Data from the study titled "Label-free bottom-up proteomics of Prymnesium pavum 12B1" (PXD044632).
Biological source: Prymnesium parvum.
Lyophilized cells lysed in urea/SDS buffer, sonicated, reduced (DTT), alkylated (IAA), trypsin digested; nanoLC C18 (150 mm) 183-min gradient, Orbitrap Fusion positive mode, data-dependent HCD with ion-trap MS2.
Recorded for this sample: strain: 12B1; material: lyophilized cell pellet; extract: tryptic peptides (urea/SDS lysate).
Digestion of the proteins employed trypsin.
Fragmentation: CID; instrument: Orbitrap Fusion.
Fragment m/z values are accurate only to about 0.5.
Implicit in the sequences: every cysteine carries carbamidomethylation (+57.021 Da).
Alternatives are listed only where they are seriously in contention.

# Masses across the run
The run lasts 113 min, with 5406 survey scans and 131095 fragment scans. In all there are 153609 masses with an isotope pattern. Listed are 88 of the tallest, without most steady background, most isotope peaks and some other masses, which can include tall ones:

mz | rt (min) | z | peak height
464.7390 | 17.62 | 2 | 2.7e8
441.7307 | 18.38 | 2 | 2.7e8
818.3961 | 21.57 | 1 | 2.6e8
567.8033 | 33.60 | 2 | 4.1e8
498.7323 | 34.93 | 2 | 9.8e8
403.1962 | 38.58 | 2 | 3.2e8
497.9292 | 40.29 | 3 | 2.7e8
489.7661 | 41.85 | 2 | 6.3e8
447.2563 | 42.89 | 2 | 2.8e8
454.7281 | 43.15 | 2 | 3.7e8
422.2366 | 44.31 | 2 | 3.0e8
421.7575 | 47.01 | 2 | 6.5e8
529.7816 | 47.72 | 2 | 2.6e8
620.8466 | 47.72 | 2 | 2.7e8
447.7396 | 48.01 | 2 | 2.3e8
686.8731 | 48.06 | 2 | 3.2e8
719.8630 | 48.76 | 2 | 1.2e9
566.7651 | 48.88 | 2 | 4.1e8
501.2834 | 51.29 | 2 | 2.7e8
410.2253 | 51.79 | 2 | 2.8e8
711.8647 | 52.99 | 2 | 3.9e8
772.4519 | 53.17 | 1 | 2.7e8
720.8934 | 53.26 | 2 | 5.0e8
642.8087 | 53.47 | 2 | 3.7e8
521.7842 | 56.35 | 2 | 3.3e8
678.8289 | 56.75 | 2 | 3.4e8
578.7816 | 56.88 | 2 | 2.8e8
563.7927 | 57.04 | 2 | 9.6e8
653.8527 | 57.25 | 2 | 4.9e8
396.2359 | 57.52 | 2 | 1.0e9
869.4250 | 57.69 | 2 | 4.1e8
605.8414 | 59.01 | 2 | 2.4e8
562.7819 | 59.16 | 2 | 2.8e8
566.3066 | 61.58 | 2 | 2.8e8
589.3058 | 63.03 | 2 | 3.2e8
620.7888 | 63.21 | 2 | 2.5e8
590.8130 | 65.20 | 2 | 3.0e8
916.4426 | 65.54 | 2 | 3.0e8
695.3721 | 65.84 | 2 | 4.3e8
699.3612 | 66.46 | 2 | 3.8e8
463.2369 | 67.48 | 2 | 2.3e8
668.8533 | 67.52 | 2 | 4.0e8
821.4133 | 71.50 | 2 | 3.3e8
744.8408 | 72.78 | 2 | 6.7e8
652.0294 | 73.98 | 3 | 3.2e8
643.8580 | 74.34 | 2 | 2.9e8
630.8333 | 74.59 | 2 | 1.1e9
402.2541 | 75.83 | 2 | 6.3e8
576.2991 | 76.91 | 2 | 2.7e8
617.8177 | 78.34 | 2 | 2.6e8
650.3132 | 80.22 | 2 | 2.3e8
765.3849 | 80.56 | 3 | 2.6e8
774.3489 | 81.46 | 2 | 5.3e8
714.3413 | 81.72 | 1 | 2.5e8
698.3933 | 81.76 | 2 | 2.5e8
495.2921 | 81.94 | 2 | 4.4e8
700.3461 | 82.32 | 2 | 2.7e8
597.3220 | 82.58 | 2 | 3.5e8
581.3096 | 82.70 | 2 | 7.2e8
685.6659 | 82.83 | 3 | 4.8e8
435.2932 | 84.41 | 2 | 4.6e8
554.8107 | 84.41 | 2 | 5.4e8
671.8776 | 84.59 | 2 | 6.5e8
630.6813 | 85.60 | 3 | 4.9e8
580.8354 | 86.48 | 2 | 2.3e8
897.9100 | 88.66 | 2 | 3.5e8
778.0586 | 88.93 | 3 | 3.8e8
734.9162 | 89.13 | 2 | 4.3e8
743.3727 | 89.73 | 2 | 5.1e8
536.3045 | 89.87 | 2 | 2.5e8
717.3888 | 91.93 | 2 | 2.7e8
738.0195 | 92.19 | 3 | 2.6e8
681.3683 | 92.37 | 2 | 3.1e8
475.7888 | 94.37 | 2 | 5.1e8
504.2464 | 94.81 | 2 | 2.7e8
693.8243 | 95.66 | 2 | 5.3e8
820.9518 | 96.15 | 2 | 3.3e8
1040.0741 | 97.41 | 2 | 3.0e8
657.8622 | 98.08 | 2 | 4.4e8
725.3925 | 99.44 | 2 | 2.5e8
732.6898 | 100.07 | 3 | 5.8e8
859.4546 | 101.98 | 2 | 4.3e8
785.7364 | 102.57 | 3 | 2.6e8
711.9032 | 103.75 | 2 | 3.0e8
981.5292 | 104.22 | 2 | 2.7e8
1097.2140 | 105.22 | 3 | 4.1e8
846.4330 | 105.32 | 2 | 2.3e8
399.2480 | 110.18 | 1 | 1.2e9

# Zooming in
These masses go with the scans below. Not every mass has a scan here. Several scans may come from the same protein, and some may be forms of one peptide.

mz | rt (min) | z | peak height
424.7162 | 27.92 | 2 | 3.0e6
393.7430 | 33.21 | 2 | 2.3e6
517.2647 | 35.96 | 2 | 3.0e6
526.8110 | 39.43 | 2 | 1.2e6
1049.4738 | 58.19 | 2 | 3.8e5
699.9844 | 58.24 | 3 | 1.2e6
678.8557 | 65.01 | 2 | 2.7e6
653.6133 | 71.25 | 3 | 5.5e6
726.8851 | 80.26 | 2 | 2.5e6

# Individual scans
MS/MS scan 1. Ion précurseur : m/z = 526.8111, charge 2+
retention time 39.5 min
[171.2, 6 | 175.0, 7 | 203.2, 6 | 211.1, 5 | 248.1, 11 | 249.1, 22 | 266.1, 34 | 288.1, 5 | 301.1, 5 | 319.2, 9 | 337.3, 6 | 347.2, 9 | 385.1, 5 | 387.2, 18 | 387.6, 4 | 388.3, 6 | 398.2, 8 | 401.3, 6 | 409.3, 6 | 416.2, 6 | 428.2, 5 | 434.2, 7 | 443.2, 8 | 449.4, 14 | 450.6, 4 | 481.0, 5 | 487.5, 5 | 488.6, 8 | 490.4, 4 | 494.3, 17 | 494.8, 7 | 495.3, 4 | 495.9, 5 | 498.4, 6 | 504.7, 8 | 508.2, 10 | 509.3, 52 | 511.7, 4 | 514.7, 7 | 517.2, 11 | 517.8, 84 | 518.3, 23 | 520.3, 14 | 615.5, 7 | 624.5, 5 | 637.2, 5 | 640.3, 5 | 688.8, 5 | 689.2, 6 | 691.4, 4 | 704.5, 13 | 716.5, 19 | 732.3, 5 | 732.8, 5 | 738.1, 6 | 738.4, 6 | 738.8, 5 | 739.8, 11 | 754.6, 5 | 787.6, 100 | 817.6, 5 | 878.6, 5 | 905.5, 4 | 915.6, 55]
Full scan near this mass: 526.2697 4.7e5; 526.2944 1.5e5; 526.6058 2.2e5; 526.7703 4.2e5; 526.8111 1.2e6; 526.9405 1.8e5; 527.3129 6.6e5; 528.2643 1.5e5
Putative IDs:
* HQATTLLLR | 0.99
Protein: Uncharacterized protein (AB1Y20_013583, A0AB34IFI7)
Fragment assignments:
* 401.3 = y3
* 615.5 = y5
* 716.5 = y6
* 787.6 = y7
* 915.6 = y8
* 266.1 = b2
* 337.3 = b3
* 878.6 = b8
* 449.4 = y8-H2O++
* 248.1 = b2-H2O
* 249.1 = b2-NH3
* 319.2 = b3-H2O
* 517.8 = parent-H2O++

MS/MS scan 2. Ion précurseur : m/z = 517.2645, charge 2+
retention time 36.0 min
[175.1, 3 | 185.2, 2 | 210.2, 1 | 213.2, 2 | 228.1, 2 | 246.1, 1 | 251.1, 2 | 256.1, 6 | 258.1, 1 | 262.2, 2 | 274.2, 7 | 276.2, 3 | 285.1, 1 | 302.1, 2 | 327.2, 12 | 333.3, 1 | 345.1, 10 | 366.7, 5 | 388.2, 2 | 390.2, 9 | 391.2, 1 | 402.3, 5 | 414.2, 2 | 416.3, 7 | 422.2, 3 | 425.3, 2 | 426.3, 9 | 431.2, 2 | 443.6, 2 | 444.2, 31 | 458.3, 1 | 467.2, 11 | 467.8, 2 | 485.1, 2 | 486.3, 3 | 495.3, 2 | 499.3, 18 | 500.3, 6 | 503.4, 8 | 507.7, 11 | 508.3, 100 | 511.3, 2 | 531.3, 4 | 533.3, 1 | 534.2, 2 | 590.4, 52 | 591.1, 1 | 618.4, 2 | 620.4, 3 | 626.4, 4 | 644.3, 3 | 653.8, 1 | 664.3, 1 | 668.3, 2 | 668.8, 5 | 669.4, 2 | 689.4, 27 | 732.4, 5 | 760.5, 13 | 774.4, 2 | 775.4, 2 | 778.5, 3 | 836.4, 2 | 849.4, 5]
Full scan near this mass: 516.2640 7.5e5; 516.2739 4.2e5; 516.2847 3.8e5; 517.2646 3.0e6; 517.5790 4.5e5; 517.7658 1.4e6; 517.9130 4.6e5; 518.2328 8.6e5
Putative IDs:
* DGTAVSINTR | 0.99
Protein: Uncharacterized protein (AB1Y20_013583, A0AB34IFI7)
Fragment assignments:
* 175.1 = y1
* 276.2 = y2
* 390.2 = y3
* 503.4 = y4
* 590.4 = y5
* 689.4 = y6
* 760.5 = y7
* 431.2 = y8++
* 274.2 = b3
* 345.1 = b4
* 444.2 = b5
* 531.3 = b6
* 644.3 = b7
* 486.3 = y4-NH3
* 256.1 = b3-H2O
* 327.2 = b4-H2O
* 426.3 = b5-H2O
* 626.4 = b7-H2O
* 416.3 = a5
* 508.3 = parent-H2O++
* 391.2 = y3 M+1

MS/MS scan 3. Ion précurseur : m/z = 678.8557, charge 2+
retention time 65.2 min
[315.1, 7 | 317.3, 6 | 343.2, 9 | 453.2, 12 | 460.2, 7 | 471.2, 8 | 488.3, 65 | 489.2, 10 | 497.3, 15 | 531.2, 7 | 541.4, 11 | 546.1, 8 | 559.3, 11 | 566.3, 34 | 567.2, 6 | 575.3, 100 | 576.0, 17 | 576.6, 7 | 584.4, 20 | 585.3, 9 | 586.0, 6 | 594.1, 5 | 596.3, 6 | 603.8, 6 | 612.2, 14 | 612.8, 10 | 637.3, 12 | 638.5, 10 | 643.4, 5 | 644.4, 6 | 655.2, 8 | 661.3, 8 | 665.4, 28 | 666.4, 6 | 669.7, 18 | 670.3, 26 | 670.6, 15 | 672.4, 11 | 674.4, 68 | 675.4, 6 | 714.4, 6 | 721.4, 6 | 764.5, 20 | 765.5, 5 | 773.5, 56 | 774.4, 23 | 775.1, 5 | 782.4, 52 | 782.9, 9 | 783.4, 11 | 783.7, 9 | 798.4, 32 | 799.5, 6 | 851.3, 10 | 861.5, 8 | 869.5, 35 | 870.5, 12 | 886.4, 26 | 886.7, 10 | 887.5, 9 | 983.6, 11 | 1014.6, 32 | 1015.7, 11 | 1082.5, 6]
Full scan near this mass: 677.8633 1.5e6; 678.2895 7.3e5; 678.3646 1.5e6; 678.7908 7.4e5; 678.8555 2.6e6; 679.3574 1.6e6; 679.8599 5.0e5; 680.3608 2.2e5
Putative IDs:
* GEGVGALVVSPSER | 0.99
Protein: Uncharacterized protein (AB1Y20_013583, A0AB34IFI7)
Fragment assignments:
* 488.3 = y4
* 575.3 = y5
* 674.4 = y6
* 773.5 = y7
* 1014.6 = y10
* 586.0 = y12++
* 343.2 = b4
* 584.4 = b7
* 782.4 = b9
* 869.5 = b10
* 453.2 = b6-H2O
* 566.3 = b7-H2O
* 665.4 = b8-H2O
* 764.5 = b9-H2O
* 315.1 = a4
* 489.2 = y4 M+1
* 567.2 = b7-H2O M+1
* 585.3 = b7 M+1
* 675.4 = y6 M+1
* 765.5 = b9-H2O M+1
* 774.4 = y7 M+1
* 870.5 = b10 M+1
* 1015.7 = y10 M+1

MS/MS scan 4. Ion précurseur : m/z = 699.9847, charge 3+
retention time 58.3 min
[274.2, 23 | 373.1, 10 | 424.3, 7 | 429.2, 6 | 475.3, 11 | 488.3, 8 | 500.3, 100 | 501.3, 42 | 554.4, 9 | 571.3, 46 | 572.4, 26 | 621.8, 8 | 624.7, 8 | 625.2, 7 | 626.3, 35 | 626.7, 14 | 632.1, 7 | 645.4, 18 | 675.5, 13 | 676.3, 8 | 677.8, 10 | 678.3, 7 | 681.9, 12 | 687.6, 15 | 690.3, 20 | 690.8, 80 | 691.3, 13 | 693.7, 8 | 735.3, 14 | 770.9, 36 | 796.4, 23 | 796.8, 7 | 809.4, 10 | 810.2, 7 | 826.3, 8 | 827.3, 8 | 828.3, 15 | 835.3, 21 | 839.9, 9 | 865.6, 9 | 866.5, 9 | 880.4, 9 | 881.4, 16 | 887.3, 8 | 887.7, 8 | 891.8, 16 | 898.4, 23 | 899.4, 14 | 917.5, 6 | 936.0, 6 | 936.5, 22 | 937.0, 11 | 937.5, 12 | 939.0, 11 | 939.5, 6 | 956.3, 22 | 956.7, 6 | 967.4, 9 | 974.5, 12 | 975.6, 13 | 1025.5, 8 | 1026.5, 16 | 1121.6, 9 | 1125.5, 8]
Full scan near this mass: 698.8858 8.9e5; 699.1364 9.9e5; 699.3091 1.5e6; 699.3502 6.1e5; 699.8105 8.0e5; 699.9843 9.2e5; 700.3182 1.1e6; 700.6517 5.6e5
Putative IDs:
* SVELEADADGGEPVVHCTGR | 0.90
Protein: Uncharacterized protein (AB1Y20_013583, A0AB34IFI7)
Fragment assignments:
* 828.3 = y7
* 677.8 = y13++
* 770.9 = y15++
* 835.3 = y16++
* 891.8 = y17++
* 956.3 = y18++
* 429.2 = b4
* 475.3 = y4-H2O
* 735.3 = y14++ or b15++

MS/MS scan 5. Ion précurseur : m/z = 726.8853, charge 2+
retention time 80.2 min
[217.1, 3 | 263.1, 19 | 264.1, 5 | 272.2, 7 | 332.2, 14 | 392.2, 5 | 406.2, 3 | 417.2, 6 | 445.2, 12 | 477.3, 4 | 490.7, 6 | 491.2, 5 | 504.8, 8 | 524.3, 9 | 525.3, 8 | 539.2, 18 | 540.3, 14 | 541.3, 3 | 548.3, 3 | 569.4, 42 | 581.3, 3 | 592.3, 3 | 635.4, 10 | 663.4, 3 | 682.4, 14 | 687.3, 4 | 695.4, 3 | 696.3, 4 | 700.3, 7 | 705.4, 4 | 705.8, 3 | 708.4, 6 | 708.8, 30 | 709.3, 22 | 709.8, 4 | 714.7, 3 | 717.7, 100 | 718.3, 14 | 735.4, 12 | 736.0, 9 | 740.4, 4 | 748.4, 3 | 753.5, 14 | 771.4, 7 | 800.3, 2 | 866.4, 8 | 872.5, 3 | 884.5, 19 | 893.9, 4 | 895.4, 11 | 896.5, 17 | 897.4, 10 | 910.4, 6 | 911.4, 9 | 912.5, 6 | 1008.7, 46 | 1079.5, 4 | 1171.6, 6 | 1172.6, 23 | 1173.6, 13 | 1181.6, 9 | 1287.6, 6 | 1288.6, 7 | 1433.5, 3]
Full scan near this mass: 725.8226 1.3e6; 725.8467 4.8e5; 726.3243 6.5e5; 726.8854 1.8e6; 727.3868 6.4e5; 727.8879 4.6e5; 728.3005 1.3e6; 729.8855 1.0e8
Putative IDs:
* SEDLPSAALPTVPR | 0.99
Protein: Uncharacterized protein (AB1Y20_013583, A0AB34IFI7)
Fragment assignments:
* 272.2 = y2
* 569.4 = y5
* 682.4 = y6
* 753.5 = y7
* 911.4 = y9
* 1008.7 = y10
* 504.8 = y10++
* 217.1 = b2
* 332.2 = b3
* 445.2 = b4
* 700.3 = b7
* 771.4 = b8
* 884.5 = b9
* 1181.6 = b12
* 735.4 = y7-H2O
* 524.3 = b5-H2O
* 866.4 = b9-H2O
* 417.2 = a4
* 717.7 = parent-H2O++
* 912.5 = y9 M+1

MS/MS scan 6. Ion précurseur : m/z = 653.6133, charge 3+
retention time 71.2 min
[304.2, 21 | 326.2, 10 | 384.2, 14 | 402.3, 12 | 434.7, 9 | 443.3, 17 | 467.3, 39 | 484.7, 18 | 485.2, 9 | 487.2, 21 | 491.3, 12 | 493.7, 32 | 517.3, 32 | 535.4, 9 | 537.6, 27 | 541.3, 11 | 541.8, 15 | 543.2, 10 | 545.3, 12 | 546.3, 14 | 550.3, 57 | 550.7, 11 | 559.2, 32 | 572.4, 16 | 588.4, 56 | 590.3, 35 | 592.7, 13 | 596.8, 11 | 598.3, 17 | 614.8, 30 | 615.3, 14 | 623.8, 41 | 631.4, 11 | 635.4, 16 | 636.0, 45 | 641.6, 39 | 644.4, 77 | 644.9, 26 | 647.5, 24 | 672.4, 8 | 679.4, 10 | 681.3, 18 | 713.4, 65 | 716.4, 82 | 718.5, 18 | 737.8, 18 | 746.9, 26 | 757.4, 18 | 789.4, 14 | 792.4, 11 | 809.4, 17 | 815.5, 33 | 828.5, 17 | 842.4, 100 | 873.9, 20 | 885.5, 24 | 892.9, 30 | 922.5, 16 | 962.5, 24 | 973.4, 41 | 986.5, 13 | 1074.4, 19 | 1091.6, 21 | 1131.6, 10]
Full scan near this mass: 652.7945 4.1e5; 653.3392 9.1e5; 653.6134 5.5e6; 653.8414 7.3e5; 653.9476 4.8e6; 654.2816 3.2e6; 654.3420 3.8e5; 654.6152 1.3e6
Putative IDs:
* AFSGCASM(+15.99)GTSAVHQFER | 0.90
Protein: a variant or close relative of Uncharacterized protein (AB1Y20_013583, A0AB34IFI7)
Fragment assignments:
* 304.2 = y2
* 716.4 = y5
* 815.5 = y6
* 973.4 = y8
* 1074.4 = y9
* 1131.6 = y10
* 681.3 = b7
* 885.5 = b9
* 443.3 = b9++
* 986.5 = b10
* 493.7 = b10++
* 892.9 = b17++
* 537.6 = b11++ or y9++
* 828.5 = b16++ or b8

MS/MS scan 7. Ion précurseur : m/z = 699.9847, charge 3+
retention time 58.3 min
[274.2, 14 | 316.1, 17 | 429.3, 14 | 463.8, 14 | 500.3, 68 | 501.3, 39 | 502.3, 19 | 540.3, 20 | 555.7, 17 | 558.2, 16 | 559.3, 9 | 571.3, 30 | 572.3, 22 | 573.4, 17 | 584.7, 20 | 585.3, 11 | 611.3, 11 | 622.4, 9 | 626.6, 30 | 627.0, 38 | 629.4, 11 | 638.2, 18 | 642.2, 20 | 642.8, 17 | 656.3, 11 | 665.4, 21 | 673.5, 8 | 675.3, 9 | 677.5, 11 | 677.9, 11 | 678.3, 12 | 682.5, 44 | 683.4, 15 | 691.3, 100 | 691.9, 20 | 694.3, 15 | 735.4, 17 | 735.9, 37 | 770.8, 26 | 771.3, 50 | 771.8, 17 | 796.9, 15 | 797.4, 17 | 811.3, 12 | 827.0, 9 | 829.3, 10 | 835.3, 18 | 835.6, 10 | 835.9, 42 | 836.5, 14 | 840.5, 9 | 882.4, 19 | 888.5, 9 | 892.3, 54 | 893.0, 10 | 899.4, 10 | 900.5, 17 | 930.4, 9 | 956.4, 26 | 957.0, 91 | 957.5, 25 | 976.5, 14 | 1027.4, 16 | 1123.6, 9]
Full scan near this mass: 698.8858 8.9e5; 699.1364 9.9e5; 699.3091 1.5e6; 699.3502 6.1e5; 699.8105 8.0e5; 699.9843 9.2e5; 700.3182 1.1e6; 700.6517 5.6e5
The same precursor as scan 4 and at about the same time. Shared peaks include that scan's b4, y13++, y15++, y16++, y17++ and y18++.
Putative IDs:
* SVELEADADGGEPVVHCTGR | 0.90
Protein: Uncharacterized protein (AB1Y20_013583, A0AB34IFI7)
Fragment assignments:
* 584.7 = y11++
* 642.2 = y12++
* 678.3 = y13++
* 771.3 = y15++
* 835.3 = y16++
* 892.3 = y17++
* 956.4 = y18++
* 638.2 = y18+++
* 429.3 = b4
* 558.2 = b5
* 629.4 = b6
* 930.4 = b9
* 540.3 = b5-H2O
* 611.3 = b6-H2O
* 797.4 = b8-H2O
* 627.0 = b13-H2O++
* 694.3 = parent-H2O+++

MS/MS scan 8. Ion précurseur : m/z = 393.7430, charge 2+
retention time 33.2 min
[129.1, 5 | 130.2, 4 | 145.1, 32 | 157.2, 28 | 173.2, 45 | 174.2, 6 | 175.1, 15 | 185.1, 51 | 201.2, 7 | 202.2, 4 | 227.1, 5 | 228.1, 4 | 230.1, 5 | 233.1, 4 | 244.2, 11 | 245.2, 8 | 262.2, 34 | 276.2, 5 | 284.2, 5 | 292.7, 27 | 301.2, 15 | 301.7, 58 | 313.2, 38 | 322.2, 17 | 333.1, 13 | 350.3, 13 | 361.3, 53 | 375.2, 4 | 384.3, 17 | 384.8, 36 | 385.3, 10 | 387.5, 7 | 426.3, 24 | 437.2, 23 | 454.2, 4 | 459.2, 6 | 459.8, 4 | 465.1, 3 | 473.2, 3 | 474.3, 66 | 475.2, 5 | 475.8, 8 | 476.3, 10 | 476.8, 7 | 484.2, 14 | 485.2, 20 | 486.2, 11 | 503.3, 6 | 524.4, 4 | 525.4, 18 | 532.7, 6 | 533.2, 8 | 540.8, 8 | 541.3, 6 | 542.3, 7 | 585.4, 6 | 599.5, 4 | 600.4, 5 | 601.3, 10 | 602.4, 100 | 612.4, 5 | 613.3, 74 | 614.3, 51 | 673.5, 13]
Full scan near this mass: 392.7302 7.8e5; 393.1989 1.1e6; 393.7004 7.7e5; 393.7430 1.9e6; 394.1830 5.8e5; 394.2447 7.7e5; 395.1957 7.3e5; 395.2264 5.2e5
Putative IDs:
* LAQLVSR | 0.98
Protein: Uncharacterized protein (AB1Y20_013583, A0AB34IFI7)
Fragment assignments:
* 175.1 = y1
* 262.2 = y2
* 361.3 = y3
* 474.3 = y4
* 602.4 = y5
* 301.7 = y5++
* 673.5 = y6
* 185.1 = b2
* 313.2 = b3
* 426.3 = b4
* 525.4 = b5
* 612.4 = b6
* 244.2 = y2-H2O
* 585.4 = y5-NH3
* 292.7 = y5-H2O++
* 157.2 = a2 or y1-H2O
* 384.8 = parent-H2O++
* 475.2 = y4 M+1

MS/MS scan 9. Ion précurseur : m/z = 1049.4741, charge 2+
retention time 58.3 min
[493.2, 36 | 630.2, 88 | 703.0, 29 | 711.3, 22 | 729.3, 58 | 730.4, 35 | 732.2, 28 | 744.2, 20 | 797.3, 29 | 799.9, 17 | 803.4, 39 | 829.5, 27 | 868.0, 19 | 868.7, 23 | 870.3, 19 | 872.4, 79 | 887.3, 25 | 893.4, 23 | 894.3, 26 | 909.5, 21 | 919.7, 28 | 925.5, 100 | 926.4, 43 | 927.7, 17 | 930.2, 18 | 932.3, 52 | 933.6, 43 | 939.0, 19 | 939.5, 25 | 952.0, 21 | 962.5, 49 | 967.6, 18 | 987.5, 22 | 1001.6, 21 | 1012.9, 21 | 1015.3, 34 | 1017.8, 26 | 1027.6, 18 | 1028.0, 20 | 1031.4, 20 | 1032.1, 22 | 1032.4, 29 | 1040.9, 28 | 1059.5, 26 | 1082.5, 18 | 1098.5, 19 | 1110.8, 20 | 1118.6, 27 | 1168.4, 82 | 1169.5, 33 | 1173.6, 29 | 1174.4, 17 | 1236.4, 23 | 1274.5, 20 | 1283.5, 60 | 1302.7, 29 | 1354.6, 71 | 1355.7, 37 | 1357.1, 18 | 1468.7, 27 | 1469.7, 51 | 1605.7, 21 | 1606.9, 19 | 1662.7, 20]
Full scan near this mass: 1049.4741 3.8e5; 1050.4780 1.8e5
Putative IDs:
* SVELEADADGGEPVVHCTGR | 0.99
Protein: Uncharacterized protein (AB1Y20_013583, A0AB34IFI7)
Fragment assignments:
* 493.2 = y4
* 630.2 = y5
* 729.3 = y6
* 925.5 = y8
* 1168.4 = y11
* 1283.5 = y12
* 1354.6 = y13
* 1469.7 = y14
* 744.2 = b7
* 930.2 = b9
* 987.5 = b10
* 1468.7 = b15
* 1605.7 = b16
* 803.4 = b16++
* 962.5 = b19++
* 711.3 = y6-H2O
* 797.3 = b8-H2O
* 730.4 = y6 M+1
* 926.4 = y8 M+1
* 1169.5 = y11 M+1
* 1355.7 = y13 M+1
* 1606.9 = b16 M+1

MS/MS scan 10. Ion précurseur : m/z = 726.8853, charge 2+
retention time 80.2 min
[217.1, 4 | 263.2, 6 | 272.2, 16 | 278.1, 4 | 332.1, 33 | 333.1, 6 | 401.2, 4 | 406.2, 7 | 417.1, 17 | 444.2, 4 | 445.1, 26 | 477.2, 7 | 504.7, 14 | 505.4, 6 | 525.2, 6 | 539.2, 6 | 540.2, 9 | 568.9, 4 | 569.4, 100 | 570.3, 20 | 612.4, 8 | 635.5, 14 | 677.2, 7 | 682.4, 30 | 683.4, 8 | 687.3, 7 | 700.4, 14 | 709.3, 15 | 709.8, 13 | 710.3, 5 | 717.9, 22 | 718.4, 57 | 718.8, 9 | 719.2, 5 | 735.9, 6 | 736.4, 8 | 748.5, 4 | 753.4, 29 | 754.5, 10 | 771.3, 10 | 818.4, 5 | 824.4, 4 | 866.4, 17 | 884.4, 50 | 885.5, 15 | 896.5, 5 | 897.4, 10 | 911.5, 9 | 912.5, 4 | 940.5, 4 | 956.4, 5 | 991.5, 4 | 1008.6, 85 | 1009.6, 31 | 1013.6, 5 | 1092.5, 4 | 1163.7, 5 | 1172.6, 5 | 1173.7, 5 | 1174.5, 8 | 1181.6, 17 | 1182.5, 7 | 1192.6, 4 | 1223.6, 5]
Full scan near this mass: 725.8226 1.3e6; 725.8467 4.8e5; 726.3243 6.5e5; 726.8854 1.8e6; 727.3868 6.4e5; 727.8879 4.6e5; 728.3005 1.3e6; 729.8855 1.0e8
The same precursor as scan 5 and at about the same time. The peaks in common include scan 5's b12, y2, y5, y6, y7, y9, y10 and y10++.
Putative IDs:
* SEDLPSAALPTVPR | 0.99
Protein: Uncharacterized protein (AB1Y20_013583, A0AB34IFI7)
Fragment assignments:
* 272.2 = y2
* 569.4 = y5
* 682.4 = y6
* 753.4 = y7
* 824.4 = y8
* 911.5 = y9
* 1008.6 = y10
* 504.7 = y10++
* 217.1 = b2
* 332.1 = b3
* 445.1 = b4
* 700.4 = b7
* 771.3 = b8
* 884.4 = b9
* 1181.6 = b12
* 736.4 = y7-NH3
* 991.5 = y10-NH3
* 525.2 = b5-NH3
* 866.4 = b9-H2O
* 1163.7 = b12-H2O
* 417.1 = a4
* 718.4 = parent-H2O++
* 570.3 = y5 M+1
* 754.5 = y7 M+1
* 885.5 = b9 M+1
* 912.5 = y9 M+1
* 1009.6 = y10 M+1
* 1182.5 = b12 M+1

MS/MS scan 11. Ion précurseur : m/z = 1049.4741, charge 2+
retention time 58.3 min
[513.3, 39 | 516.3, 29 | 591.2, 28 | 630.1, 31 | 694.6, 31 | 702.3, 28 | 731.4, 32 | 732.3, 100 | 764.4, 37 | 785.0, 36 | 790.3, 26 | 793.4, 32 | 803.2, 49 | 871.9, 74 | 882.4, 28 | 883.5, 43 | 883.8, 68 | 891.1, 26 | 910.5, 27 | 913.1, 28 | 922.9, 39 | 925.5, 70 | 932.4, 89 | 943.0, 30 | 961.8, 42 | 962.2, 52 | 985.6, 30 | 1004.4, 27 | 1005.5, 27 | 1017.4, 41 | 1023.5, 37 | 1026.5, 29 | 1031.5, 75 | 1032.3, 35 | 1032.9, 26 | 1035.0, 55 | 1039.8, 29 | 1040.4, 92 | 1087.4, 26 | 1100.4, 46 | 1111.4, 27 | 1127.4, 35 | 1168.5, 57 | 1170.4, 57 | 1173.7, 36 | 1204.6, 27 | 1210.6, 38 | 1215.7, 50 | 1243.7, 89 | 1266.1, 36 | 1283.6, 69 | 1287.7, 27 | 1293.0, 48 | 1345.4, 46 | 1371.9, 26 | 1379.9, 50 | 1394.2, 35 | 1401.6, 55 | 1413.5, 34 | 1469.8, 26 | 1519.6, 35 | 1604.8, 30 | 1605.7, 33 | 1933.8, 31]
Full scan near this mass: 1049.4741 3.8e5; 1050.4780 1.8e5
Same precursor as scan 9 and at about the same time. Shared peaks include that scan's b16, y5, y8, y11, y12 and y14.
Putative IDs:
* SVELEADADGGEPVVHCTGR | 0.99
Protein: Uncharacterized protein (AB1Y20_013583, A0AB34IFI7)
Fragment assignments:
* 630.1 = y5
* 925.5 = y8
* 1111.4 = y10
* 1168.5 = y11
* 1283.6 = y12
* 1469.8 = y14
* 1605.7 = b16
* 1026.5 = b11-H2O
* 1040.4 = parent-H2O++

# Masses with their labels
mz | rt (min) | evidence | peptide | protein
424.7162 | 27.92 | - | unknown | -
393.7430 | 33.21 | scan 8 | LAQLVSR | Uncharacterized protein (A0AB34IFI7)
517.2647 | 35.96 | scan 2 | DGTAVSINTR | Uncharacterized protein (A0AB34IFI7)
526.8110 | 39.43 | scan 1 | HQATTLLLR | Uncharacterized protein (A0AB34IFI7)
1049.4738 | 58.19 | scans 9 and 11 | SVELEADADGGEPVVHCTGR | Uncharacterized protein (A0AB34IFI7)
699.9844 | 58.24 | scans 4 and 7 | SVELEADADGGEPVVHCTGR | Uncharacterized protein (A0AB34IFI7)
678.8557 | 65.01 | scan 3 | GEGVGALVVSPSER | Uncharacterized protein (A0AB34IFI7)
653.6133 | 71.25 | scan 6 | AFSGCASM(+15.99)GTSAVHQFER | a variant or close relative of Uncharacterized protein (A0AB34IFI7)
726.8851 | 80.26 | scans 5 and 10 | SEDLPSAALPTVPR | Uncharacterized protein (A0AB34IFI7)

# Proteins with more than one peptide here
- Scans 1, 2, 3, 4, 5, 6, 7, 8, 9, 10 and 11: 7 peptides of Uncharacterized protein (AB1Y20_013583, A0AB34IFI7) or of its close relatives.